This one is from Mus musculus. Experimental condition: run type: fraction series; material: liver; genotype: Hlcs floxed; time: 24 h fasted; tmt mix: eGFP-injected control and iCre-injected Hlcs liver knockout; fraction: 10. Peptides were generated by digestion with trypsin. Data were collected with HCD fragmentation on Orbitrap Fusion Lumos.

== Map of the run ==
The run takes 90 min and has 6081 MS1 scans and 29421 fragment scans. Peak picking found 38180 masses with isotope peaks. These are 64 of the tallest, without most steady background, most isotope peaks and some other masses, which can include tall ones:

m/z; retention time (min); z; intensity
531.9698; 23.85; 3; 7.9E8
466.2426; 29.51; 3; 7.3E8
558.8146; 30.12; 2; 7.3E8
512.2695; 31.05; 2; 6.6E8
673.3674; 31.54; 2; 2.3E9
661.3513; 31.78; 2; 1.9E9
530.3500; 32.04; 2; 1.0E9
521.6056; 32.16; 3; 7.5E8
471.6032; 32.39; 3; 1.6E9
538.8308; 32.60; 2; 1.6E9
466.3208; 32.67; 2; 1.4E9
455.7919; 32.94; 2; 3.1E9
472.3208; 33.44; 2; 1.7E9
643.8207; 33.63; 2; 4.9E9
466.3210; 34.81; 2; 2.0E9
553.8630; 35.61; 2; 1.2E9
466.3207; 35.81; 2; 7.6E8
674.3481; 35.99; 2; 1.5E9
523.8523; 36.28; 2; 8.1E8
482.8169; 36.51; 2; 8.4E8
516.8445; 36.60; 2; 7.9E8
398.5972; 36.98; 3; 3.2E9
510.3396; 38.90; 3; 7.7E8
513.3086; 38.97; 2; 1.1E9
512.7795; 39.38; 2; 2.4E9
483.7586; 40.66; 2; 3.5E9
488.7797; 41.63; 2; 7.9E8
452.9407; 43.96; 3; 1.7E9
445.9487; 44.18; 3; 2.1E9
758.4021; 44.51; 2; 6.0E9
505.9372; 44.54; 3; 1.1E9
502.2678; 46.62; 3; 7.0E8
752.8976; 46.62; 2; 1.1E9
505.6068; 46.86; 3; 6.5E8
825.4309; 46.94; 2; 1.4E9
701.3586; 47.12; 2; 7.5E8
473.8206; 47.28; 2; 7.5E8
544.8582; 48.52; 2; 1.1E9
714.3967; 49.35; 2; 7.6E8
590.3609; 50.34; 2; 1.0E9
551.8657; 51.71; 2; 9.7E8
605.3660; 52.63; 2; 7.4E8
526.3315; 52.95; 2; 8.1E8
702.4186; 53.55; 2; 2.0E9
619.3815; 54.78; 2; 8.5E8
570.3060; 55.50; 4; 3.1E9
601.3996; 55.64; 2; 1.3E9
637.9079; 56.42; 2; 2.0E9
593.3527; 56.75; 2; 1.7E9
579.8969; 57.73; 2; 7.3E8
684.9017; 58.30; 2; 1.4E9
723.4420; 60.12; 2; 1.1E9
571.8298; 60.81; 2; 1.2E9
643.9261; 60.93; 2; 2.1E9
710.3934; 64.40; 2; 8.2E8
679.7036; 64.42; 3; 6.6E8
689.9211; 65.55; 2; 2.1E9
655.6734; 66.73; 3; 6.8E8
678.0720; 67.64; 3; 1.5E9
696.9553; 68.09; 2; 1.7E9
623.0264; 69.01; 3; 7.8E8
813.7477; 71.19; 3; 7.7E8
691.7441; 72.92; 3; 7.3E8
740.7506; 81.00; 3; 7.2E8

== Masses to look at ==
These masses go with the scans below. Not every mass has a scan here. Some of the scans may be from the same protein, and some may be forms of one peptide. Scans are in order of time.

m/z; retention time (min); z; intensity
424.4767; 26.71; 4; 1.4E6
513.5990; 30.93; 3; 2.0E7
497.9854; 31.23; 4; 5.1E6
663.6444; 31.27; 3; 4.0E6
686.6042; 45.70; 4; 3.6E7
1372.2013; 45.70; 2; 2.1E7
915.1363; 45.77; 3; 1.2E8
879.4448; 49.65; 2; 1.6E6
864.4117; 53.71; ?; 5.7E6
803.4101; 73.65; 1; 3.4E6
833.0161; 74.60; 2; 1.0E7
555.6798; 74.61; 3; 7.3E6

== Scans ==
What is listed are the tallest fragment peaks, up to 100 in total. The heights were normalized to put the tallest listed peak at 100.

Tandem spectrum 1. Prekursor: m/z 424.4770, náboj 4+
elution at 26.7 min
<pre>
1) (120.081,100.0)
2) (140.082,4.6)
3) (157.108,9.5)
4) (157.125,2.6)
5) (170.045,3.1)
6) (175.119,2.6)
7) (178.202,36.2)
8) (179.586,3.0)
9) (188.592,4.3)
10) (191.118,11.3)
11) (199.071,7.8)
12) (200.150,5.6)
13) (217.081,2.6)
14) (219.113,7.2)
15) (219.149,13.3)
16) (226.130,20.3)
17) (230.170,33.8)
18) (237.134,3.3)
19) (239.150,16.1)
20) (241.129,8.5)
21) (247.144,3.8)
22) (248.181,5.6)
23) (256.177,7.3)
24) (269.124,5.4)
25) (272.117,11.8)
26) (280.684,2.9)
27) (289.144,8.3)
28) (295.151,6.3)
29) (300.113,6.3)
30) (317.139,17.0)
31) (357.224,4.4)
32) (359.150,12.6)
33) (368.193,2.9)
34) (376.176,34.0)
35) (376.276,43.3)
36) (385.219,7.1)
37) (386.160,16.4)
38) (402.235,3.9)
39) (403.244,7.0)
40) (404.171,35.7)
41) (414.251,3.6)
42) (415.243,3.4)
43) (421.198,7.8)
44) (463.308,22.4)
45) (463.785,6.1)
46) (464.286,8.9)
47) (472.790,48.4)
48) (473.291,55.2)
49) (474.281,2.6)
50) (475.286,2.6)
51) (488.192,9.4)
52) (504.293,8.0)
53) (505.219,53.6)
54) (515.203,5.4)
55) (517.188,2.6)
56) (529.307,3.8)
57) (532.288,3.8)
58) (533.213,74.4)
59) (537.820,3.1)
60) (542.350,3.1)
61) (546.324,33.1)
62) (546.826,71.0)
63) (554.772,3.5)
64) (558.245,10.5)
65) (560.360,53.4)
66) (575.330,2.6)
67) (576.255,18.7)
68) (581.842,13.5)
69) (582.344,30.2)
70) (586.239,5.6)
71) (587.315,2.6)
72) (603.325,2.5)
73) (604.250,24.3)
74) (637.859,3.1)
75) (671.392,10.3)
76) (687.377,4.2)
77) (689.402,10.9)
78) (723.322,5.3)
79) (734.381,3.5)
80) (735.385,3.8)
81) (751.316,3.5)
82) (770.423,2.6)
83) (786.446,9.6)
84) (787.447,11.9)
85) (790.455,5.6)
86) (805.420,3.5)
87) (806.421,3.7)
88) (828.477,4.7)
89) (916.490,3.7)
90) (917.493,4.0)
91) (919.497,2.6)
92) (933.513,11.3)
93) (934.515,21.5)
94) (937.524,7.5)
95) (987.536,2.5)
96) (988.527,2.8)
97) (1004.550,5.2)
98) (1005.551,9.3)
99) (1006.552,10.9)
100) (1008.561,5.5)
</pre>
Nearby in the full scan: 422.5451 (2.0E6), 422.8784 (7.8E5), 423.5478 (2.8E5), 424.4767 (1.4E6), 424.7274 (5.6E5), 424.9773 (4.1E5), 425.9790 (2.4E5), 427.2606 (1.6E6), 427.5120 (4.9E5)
Best match: RC[Carbamidomethyl]SEAFVREPSK[TMT6plex] (prob. 99%)
Labelled peaks:
* 376.276 = y1
* 463.308 = y2
* 560.360 = y3
* 280.684 = y3^2
* 689.402 = y4
* 472.790 = y6^2
* 546.324 = y7^2
* 581.842 = y8^2
* 317.139 = b2
* 404.171 = b3
* 533.213 = b4
* 604.250 = b5
* 751.316 = b6
* 542.350 = y3-H2O
* 671.392 = y4-H2O
* 828.477 = y5-NH3
* 414.251 = y5-H2O^2
* 463.785 = y6-H2O^2
* 300.113 = b2-NH3
* 386.160 = b3-H2O
* 515.203 = b4-H2O
* 586.239 = b5-H2O
* 289.144 = a2
* 376.176 = a3
* 505.219 = a4
* 576.255 = a5
* 723.322 = a6
* 191.118 = int. AF-CO
* 199.071 = int. SE-H2O
* 217.081 = int. SE
* 219.113 = int. AF
* 219.149 = int. FV-CO
* 247.144 = int. FV
* 256.177 = int. VR
* 385.219 = int. VRE
* 403.244 = int. FVR
* 474.281 = int. AFVR
* 532.288 = int. FVRE
* 120.081 = Imm-F
* 230.170 = whole tag
* 473.291 = y6^2 M+1

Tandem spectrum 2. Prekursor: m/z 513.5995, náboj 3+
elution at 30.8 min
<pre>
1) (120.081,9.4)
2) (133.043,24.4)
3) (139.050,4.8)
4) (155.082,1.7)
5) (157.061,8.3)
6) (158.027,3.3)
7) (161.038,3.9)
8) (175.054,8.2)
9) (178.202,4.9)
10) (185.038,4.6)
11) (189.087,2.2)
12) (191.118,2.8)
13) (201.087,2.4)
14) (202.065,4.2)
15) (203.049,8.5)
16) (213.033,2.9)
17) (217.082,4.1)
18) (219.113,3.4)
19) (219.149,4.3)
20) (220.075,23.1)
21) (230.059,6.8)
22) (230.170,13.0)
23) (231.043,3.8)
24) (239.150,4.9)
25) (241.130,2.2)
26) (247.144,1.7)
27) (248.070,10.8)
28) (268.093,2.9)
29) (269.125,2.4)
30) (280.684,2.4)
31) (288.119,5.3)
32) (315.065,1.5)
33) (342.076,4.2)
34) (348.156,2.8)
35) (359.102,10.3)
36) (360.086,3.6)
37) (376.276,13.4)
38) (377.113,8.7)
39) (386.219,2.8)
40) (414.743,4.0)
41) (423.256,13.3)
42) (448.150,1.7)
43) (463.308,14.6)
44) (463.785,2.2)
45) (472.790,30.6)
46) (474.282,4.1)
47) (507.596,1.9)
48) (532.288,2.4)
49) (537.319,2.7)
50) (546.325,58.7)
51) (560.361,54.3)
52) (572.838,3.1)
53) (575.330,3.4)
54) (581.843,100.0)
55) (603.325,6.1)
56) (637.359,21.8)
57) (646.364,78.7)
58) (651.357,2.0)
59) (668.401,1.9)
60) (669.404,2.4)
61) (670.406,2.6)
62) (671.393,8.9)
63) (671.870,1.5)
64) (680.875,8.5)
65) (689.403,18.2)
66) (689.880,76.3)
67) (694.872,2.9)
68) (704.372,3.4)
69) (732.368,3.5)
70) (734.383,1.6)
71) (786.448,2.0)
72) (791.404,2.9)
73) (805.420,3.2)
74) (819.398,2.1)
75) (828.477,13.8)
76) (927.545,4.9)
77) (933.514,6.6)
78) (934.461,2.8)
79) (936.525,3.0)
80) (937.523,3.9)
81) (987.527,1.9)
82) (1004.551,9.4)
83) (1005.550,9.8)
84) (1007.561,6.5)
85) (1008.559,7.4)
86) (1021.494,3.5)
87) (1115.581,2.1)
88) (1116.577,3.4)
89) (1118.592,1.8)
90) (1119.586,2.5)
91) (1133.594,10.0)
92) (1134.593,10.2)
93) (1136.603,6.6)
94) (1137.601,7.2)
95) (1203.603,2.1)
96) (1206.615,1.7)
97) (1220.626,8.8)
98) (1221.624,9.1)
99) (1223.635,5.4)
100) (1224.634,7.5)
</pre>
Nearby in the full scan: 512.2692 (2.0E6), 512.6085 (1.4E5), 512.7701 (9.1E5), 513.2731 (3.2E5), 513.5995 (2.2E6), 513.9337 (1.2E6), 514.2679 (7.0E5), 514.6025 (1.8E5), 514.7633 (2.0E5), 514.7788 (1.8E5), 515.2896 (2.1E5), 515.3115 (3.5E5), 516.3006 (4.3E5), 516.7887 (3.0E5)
Relative to scan 1, the neutral mass is about 156.10 Da lighter. Shared peaks include that scan's y1, y2, y3, y3^2, y4, y6^2, y7^2 and y8^2. Shifted by that mass: scan 1's b3 to 248.070 (b2 here), b4 to 377.113 (b3 here), b5 to 448.150 (b4 here).
Best match: C[Carbamidomethyl]SEAFVREPSK[TMT6plex] (prob. 99%)
Labelled peaks:
* 376.276 = y1
* 463.308 = y2
* 560.361 = y3
* 280.684 = y3^2
* 689.403 = y4
* 423.256 = y5^2
* 472.790 = y6^2
* 546.325 = y7^2
* 581.843 = y8^2
* 646.364 = y9^2
* 689.880 = y10^2
* 248.070 = b2
* 377.113 = b3
* 448.150 = b4
* 671.393 = y4-H2O
* 828.477 = y5-NH3
* 414.743 = y5-NH3^2
* 927.545 = y6-NH3
* 463.785 = y6-H2O^2
* 537.319 = y7-H2O^2
* 572.838 = y8-H2O^2
* 637.359 = y9-H2O^2
* 680.875 = y10-H2O^2
* 230.059 = b2-H2O
* 359.102 = b3-H2O
* 133.043 = a1
* 220.075 = a2
* 507.596 = parent-H2O^3
* 189.087 = int. SE-CO
* 191.118 = int. AF-CO
* 201.087 = int. EA
* 217.082 = int. SE
* 219.113 = int. AF
* 219.149 = int. FV-CO
* 247.144 = int. FV
* 288.119 = int. SEA
* 348.156 = int. EAF
* 474.282 = int. AFVR
* 532.288 = int. FVRE
* 120.081 = Imm-F
* 230.170 = whole tag

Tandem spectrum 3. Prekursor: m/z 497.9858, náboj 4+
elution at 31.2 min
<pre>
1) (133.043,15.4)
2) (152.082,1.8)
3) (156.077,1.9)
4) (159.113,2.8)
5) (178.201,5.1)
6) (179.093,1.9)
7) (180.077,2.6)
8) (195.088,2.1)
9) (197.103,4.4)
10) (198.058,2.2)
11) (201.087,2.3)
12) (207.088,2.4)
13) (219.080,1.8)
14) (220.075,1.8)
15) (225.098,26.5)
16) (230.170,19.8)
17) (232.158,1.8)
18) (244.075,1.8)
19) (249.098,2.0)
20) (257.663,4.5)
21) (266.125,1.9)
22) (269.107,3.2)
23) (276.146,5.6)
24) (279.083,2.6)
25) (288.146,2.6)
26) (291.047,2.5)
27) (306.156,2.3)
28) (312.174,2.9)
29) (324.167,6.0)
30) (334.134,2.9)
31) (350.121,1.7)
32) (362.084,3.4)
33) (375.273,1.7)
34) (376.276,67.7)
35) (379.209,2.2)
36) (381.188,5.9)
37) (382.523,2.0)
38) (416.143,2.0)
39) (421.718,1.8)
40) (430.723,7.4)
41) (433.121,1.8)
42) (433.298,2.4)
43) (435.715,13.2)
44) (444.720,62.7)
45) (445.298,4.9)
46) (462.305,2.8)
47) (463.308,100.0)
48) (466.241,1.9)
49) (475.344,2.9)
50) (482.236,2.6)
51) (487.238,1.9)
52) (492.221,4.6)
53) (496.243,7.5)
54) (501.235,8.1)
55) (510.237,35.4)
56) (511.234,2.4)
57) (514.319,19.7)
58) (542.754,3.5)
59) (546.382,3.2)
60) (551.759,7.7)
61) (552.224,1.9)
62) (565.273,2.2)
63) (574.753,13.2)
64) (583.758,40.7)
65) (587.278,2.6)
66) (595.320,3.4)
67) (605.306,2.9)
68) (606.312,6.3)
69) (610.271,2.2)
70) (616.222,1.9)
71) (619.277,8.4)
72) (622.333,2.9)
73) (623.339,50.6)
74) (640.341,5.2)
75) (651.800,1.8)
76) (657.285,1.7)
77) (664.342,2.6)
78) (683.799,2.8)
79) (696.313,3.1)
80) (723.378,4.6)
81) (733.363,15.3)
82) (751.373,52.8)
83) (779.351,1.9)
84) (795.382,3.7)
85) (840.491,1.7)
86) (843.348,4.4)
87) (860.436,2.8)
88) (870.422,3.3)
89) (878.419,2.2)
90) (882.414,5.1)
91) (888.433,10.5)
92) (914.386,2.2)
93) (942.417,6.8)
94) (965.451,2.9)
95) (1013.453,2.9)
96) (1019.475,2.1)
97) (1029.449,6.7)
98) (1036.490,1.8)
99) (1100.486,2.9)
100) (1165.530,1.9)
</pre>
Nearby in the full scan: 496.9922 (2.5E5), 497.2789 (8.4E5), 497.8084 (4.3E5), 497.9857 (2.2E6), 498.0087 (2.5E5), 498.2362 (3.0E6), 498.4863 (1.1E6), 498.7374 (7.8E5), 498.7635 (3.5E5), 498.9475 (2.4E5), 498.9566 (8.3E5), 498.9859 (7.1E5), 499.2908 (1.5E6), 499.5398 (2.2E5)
Best match: HSVGELQHMM[Oxidation]AEC[Carbamidomethyl]SK[TMT6plex] (prob. 95%)
Labelled peaks:
* 376.276 = y1
* 463.308 = y2
* 232.158 = y2^2
* 623.339 = y3
* 312.174 = y3^2
* 225.098 = b2
* 324.167 = b3
* 381.188 = b4
* 751.373 = b7
* 888.433 = b8
* 444.720 = b8^2
* 1019.475 = b9
* 583.758 = b10^2
* 619.277 = b11^2
* 683.799 = b12^2
* 445.298 = y2-H2O
* 606.312 = y3-NH3
* 207.088 = b2-H2O
* 306.156 = b3-H2O
* 492.221 = b5-H2O
* 605.306 = b6-H2O
* 733.363 = b7-H2O
* 870.422 = b8-H2O
* 435.715 = b8-H2O^2
* 501.235 = b9-H2O^2
* 574.753 = b10-H2O^2
* 610.271 = b11-H2O^2
* 197.103 = a2
* 723.378 = a7
* 860.436 = a8
* 201.087 = int. AE
* 219.080 = int. M[Oxidation]A
* 266.125 = int. QH
* 269.107 = int. HM
* 279.083 = int. MM[Oxidation]
* 350.121 = int. MM[Oxidation]A
* 379.209 = int. LQH
* 416.143 = int. HMM[Oxidation]
* 133.043 = Imm-C(cam)
* 230.170 = whole tag

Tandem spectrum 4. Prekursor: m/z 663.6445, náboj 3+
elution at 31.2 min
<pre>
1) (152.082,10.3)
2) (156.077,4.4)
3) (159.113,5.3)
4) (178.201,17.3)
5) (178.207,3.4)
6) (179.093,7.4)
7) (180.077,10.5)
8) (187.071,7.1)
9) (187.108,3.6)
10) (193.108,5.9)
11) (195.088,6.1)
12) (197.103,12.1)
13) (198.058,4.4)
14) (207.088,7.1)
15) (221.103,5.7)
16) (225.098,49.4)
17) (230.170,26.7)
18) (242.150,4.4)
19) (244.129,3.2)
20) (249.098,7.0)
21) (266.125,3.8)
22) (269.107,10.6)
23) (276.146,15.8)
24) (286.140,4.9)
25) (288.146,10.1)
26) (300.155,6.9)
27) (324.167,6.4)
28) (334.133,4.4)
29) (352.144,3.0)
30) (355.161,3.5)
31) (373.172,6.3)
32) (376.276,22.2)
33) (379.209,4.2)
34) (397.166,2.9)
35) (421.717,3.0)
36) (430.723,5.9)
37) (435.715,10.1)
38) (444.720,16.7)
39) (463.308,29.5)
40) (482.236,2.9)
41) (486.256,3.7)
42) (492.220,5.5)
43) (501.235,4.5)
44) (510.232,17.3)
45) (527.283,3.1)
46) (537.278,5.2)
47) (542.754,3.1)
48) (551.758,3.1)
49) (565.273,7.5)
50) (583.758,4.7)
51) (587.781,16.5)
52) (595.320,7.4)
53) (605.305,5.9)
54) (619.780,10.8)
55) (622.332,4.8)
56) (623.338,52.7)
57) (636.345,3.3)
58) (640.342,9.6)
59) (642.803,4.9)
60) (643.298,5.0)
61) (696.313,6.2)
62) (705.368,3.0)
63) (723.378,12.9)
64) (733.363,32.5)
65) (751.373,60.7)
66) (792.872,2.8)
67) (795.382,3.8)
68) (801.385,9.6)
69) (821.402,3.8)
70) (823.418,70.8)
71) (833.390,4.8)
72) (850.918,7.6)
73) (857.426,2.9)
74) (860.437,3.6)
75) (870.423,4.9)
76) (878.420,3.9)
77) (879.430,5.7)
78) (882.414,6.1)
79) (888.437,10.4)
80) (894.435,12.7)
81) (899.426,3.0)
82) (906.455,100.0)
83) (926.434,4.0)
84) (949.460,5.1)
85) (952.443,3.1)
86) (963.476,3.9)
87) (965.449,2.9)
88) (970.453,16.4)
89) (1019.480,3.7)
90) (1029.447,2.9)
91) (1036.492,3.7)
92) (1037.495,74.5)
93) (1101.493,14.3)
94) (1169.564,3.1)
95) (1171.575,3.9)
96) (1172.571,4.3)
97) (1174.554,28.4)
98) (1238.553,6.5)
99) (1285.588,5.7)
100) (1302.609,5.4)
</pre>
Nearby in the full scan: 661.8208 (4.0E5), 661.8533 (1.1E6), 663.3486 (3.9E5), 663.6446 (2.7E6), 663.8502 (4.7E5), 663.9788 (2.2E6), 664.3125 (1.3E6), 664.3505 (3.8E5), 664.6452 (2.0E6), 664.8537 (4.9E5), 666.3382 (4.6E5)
Same neutral mass as scan 3, in a different charge state and at about the same time. Recurring here: that scan's b7, b8, b8^2, b9, b10^2, y1, y2 and y3.
Best match: HSVGELQHMM[Oxidation]AEC[Carbamidomethyl]SK[TMT6plex] (prob. 99%)
Labelled peaks:
* 376.276 = y1
* 463.308 = y2
* 623.338 = y3
* 823.418 = y5
* 970.453 = y6
* 1101.493 = y7
* 1238.553 = y8
* 619.780 = y8^2
* 833.390 = y12^2
* 926.434 = y14^2
* 225.098 = b2
* 324.167 = b3
* 510.232 = b5
* 751.373 = b7
* 888.437 = b8
* 444.720 = b8^2
* 1019.480 = b9
* 583.758 = b10^2
* 906.455 = y6-CH4SO
* 952.443 = y6-H2O
* 1037.495 = y7-CH4SO
* 1174.554 = y8-CH4SO
* 587.781 = y8-CH4SO^2
* 1302.609 = y9-CH4SO
* 801.385 = y12-CH4SO^2
* 894.435 = y14-CH4SO^2
* 207.088 = b2-H2O
* 492.220 = b5-H2O
* 605.305 = b6-H2O
* 733.363 = b7-H2O
* 870.423 = b8-H2O
* 435.715 = b8-H2O^2
* 501.235 = b9-H2O^2
* 197.103 = a2
* 482.236 = a5
* 723.378 = a7
* 860.437 = a8
* 159.113 = int. SV-CO
* 187.071 = int. GE
* 187.108 = int. SV
* 242.150 = int. LQ
* 244.129 = int. SVG
* 266.125 = int. QH
* 269.107 = int. HM
* 286.140 = int. VGE
* 300.155 = int. GEL
* 373.172 = int. SVGE
* 379.209 = int. LQH
* 397.166 = int. QHM
* 230.170 = whole tag

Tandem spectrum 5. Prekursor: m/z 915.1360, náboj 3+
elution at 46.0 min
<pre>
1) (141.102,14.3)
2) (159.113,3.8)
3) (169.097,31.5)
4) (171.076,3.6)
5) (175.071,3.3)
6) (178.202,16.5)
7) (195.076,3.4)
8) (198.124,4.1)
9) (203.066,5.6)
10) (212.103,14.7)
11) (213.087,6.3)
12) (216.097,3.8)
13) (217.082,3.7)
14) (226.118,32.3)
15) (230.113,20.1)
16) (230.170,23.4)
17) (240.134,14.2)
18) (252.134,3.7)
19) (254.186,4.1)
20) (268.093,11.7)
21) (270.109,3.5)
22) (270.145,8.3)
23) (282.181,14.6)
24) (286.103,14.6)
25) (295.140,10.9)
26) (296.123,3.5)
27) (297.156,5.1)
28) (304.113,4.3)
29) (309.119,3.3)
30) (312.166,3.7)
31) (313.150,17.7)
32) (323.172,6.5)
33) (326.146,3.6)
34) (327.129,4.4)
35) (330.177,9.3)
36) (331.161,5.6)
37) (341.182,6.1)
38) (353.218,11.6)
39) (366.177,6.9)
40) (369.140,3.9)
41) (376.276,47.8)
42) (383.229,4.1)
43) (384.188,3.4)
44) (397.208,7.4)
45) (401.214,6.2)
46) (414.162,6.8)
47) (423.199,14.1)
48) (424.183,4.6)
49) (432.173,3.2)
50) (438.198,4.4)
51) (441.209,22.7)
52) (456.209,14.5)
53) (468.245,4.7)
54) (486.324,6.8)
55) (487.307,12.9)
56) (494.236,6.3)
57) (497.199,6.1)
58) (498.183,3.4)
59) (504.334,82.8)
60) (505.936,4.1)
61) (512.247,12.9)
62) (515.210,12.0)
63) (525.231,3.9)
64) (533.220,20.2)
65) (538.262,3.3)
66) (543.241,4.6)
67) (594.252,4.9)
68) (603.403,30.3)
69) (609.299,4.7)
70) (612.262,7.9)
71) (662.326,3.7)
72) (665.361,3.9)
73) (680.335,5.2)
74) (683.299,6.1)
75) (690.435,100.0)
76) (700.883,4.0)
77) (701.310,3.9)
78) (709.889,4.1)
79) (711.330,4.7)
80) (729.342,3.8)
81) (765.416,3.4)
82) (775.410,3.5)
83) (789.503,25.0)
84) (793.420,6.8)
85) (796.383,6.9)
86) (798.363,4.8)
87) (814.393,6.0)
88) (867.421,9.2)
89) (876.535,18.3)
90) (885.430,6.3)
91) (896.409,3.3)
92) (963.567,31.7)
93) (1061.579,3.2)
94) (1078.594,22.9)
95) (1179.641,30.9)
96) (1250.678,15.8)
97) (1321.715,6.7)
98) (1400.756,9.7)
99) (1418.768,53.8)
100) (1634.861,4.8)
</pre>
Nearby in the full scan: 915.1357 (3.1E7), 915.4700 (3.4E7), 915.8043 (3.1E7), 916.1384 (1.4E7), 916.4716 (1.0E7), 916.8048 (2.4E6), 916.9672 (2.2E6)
Best match: DSTQTPAIAPQSQPAATDSSVSVQK[TMT6plex] (prob. 99%)
Labelled peaks:
* 376.276 = y1
* 504.334 = y2
* 603.403 = y3
* 690.435 = y4
* 789.503 = y5
* 876.535 = y6
* 963.567 = y7
* 1078.594 = y8
* 1179.641 = y9
* 1250.678 = y10
* 1321.715 = y11
* 1418.768 = y12
* 709.889 = y12^2
* 203.066 = b2
* 304.113 = b3
* 432.173 = b4
* 533.220 = b5
* 701.310 = b7
* 814.393 = b8
* 885.430 = b9
* 486.324 = y2-H2O
* 487.307 = y2-NH3
* 1400.756 = y12-H2O
* 700.883 = y12-H2O^2
* 286.103 = b3-H2O
* 414.162 = b4-H2O
* 515.210 = b5-H2O
* 612.262 = b6-H2O
* 683.299 = b7-H2O
* 796.383 = b8-H2O
* 867.421 = b9-H2O
* 175.071 = a2
* 141.102 = int. PA-CO
* 169.097 = int. PA
* 198.124 = int. PQ-CO
* 212.103 = int. TQ-H2O
* 216.097 = int. QS
* 217.082 = int. TD
* 226.118 = int. PQ
* 230.113 = int. TQ
* 240.134 = int. PAA
* 252.134 = int. TPA-H2O
* 270.145 = int. TPA
* 282.181 = int. PAI
* 295.140 = int. PQS-H2O
* 297.156 = int. APQ
* 313.150 = int. PQS
* 331.161 = int. TQT
* 341.182 = int. PAAT
* 353.218 = int. PAIA
* 383.229 = int. TPAI
* 384.188 = int. APQS
* 441.209 = int. PQSQ
* 456.209 = int. PAATD
* 538.262 = int. PQSQP
* 543.241 = int. PAATDS
* 609.299 = int. PQSQPA
* 230.170 = whole tag

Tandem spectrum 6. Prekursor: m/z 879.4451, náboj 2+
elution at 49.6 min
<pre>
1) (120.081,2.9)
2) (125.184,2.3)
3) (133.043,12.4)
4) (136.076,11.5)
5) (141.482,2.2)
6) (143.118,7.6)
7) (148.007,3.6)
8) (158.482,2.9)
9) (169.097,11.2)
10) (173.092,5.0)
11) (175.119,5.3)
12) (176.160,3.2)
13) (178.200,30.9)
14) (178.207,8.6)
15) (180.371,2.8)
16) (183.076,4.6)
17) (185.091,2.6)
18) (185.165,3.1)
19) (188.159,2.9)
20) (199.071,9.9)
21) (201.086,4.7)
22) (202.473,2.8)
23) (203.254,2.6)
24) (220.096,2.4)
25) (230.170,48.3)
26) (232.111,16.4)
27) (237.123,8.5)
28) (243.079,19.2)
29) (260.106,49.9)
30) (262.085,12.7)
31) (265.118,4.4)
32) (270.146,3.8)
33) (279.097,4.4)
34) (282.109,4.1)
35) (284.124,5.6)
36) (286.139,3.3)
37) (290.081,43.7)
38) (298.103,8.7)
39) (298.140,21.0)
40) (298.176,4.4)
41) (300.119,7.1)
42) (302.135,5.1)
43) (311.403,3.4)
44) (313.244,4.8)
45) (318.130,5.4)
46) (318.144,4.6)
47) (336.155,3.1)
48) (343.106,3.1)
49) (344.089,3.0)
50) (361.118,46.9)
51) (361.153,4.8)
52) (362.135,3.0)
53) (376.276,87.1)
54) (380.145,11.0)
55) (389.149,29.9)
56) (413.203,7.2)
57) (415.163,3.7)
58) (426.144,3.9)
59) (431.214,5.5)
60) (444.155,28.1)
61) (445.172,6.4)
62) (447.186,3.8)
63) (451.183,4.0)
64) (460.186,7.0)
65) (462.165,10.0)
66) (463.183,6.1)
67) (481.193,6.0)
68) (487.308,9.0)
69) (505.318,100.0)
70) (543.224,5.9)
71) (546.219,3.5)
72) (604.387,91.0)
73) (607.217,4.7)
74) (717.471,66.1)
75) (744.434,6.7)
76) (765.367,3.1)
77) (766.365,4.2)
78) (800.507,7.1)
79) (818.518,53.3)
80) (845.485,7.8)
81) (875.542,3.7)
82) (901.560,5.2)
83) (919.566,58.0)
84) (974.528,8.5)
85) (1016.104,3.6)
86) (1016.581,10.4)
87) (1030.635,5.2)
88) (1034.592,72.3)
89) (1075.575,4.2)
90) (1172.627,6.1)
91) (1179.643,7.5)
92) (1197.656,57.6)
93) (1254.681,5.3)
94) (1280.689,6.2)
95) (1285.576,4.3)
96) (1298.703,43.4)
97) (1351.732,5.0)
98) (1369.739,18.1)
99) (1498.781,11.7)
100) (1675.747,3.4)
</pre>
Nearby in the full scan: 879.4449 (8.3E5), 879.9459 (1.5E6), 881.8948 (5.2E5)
Best match: VC[Carbamidomethyl]EATYDTTLVEK[TMT6plex] (prob. 99%)
Labelled peaks:
* 376.276 = y1
* 505.318 = y2
* 604.387 = y3
* 717.471 = y4
* 818.518 = y5
* 919.566 = y6
* 1034.592 = y7
* 1197.656 = y8
* 1298.703 = y9
* 1369.739 = y10
* 1498.781 = y11
* 260.106 = b2
* 389.149 = b3
* 460.186 = b4
* 487.308 = y2-H2O
* 800.507 = y5-H2O
* 901.560 = y6-H2O
* 1016.581 = y7-H2O
* 1179.643 = y8-H2O
* 1280.689 = y9-H2O
* 1351.732 = y10-H2O
* 543.224 = b5-H2O
* 232.111 = a2
* 361.153 = a3
* 173.092 = int. AT
* 183.076 = int. EA-H2O
* 201.086 = int. EA
* 237.123 = int. TY-CO
* 262.085 = int. C[Carbamidomethyl]E-CO
* 265.118 = int. TY
* 279.097 = int. YD
* 284.124 = int. EAT-H2O
* 290.081 = int. C[Carbamidomethyl]E
* 300.119 = int. DTT-H2O
* 302.135 = int. EAT
* 318.130 = int. DTT
* 318.144 = int. ATY-H2O
* 336.155 = int. ATY
* 343.106 = int. C[Carbamidomethyl]EA-H2O
* 361.118 = int. C[Carbamidomethyl]EA
* 362.135 = int. TYD-H2O
* 380.145 = int. TYD
* 431.214 = int. DTTL
* 451.183 = int. ATYD
* 462.165 = int. C[Carbamidomethyl]EAT
* 481.193 = int. TYDT
* 133.043 = Imm-C(cam)
* 136.076 = Imm-Y
* 230.170 = whole tag

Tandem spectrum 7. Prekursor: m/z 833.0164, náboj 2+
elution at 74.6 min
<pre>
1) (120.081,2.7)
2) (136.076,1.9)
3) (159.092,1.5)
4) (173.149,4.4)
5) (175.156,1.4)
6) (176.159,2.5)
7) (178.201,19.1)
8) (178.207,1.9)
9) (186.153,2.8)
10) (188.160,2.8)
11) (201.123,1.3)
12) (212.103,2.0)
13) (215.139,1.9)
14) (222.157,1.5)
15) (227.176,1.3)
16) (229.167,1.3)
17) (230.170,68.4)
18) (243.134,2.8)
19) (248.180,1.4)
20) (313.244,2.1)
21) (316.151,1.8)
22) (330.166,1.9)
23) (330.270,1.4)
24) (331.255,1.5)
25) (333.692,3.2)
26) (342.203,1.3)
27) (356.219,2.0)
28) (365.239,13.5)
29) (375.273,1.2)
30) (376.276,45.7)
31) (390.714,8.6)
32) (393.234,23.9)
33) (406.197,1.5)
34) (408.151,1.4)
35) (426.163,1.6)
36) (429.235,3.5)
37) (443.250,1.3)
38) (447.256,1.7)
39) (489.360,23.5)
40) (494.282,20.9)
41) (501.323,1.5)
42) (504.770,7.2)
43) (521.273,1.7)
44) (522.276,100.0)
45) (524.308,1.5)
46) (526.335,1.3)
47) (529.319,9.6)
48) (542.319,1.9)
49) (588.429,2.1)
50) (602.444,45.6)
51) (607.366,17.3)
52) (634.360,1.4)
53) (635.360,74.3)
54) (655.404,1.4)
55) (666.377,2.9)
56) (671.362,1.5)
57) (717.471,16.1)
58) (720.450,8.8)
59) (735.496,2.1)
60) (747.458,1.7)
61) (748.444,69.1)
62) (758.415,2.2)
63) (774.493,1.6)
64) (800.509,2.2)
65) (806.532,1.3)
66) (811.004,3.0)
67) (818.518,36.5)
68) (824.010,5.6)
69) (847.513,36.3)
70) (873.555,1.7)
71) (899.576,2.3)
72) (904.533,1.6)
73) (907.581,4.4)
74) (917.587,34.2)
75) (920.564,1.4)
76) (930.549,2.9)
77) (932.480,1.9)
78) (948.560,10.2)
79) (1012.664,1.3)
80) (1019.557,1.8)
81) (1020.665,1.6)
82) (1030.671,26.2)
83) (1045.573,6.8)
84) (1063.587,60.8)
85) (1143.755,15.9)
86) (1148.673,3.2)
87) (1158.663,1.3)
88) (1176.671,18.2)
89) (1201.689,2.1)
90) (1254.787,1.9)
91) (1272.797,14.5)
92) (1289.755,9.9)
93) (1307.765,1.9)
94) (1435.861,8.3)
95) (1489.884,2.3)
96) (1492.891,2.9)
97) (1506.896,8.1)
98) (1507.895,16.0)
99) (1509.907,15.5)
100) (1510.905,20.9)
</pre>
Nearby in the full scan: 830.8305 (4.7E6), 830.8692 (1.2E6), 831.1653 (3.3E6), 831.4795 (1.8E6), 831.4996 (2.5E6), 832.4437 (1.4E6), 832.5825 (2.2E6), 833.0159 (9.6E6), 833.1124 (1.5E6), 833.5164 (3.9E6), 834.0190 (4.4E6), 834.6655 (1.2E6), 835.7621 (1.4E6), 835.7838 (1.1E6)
Best match: [TMT6plex]-YEIIVTDLLK[TMT6plex] (prob. 99%)
Labelled peaks:
* 376.276 = y1
* 489.360 = y2
* 602.444 = y3
* 717.471 = y4
* 818.518 = y5
* 917.587 = y6
* 1030.671 = y7
* 1143.755 = y8
* 1272.797 = y9
* 393.234 = b1
* 522.276 = b2
* 635.360 = b3
* 748.444 = b4
* 847.513 = b5
* 948.560 = b6
* 1063.587 = b7
* 1176.671 = b8
* 1289.755 = b9
* 800.509 = y5-H2O
* 899.576 = y6-H2O
* 1012.664 = y7-H2O
* 1254.787 = y9-H2O
* 930.549 = b6-H2O
* 1045.573 = b7-H2O
* 1158.663 = b8-H2O
* 365.239 = a1
* 494.282 = a2
* 607.366 = a3
* 720.450 = a4
* 920.564 = a6
* 1148.673 = a8
* 824.010 = parent-H2O^2
* 201.123 = int. VT
* 215.139 = int. EI-CO
* 227.176 = int. II
* 243.134 = int. EI
* 316.151 = int. VTD
* 330.166 = int. TDL
* 342.203 = int. DLL
* 356.219 = int. EII
* 429.235 = int. IVTD
* 443.250 = int. TDLL
* 136.076 = Imm-Y
* 230.170 = whole tag

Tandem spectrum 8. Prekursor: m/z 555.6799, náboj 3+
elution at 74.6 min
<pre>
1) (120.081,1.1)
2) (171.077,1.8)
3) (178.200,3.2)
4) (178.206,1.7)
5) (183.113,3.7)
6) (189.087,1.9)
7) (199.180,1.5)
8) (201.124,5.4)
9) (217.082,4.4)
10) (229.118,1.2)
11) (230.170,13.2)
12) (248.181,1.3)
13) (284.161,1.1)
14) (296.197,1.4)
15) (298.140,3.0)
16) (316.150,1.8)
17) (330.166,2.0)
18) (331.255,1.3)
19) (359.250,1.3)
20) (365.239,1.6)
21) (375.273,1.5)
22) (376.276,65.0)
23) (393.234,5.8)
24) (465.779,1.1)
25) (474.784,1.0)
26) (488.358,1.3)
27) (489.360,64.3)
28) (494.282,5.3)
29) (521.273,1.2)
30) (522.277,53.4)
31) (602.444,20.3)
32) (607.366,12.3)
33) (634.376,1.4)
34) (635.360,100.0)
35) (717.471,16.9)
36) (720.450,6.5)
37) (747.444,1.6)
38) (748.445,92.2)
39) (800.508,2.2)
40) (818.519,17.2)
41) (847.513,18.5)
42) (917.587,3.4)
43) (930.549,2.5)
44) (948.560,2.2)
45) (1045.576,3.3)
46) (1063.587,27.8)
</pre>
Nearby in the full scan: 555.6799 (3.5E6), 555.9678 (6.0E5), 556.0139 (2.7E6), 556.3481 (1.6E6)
Same neutral mass as scan 7, in a different charge state and at about the same time. The peaks in common include that scan's b6, b7, y1, y2, y3, y4, y5 and y6.
Best match: [TMT6plex]-YEIIVTDLLK[TMT6plex] (prob. 99%)
Labelled peaks:
* 376.276 = y1
* 489.360 = y2
* 602.444 = y3
* 717.471 = y4
* 818.519 = y5
* 917.587 = y6
* 393.234 = b1
* 522.277 = b2
* 635.360 = b3
* 748.445 = b4
* 847.513 = b5
* 948.560 = b6
* 1063.587 = b7
* 359.250 = y1-NH3
* 800.508 = y5-H2O
* 930.549 = b6-H2O
* 1045.576 = b7-H2O
* 365.239 = a1
* 494.282 = a2
* 607.366 = a3
* 720.450 = a4
* 183.113 = int. VT-H2O
* 189.087 = int. TD-CO
* 201.124 = int. VT
* 217.082 = int. TD
* 229.118 = int. DL
* 298.140 = int. VTD-H2O
* 316.150 = int. VTD
* 330.166 = int. TDL
* 230.170 = whole tag

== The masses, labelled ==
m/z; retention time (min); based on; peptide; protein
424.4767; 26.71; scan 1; RC[Carbamidomethyl]SEAFVREPSK[TMT6plex]; Cpt2
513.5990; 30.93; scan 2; C[Carbamidomethyl]SEAFVREPSK[TMT6plex]; Cpt2
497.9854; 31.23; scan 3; HSVGELQHMM[Oxidation]AEC[Carbamidomethyl]SK[TMT6plex]; Cpt2
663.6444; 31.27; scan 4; HSVGELQHMM[Oxidation]AEC[Carbamidomethyl]SK[TMT6plex]; Cpt2
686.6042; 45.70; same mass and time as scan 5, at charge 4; DSTQTPAIAPQSQPAATDSSVSVQK[TMT6plex]; Cpt2
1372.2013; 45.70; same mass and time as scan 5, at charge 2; DSTQTPAIAPQSQPAATDSSVSVQK[TMT6plex]; Cpt2
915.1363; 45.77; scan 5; DSTQTPAIAPQSQPAATDSSVSVQK[TMT6plex]; Cpt2
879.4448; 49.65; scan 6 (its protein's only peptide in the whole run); VC[Carbamidomethyl]EATYDTTLVEK[TMT6plex]; Ptp4a1 (rests on one peptide)
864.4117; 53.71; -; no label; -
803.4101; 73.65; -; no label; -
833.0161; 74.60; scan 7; [TMT6plex]-YEIIVTDLLK[TMT6plex]; Ugt1a6b
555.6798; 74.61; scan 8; [TMT6plex]-YEIIVTDLLK[TMT6plex]; Ugt1a6b

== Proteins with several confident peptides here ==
- Scans 1, 2, 3, 4 and 5: 4 peptides of Carnitine O-palmitoyltransferase 2, mitochondrial (Cpt2, P52825). These scans cover residues 390-414 and 511-537 of its 658 residues.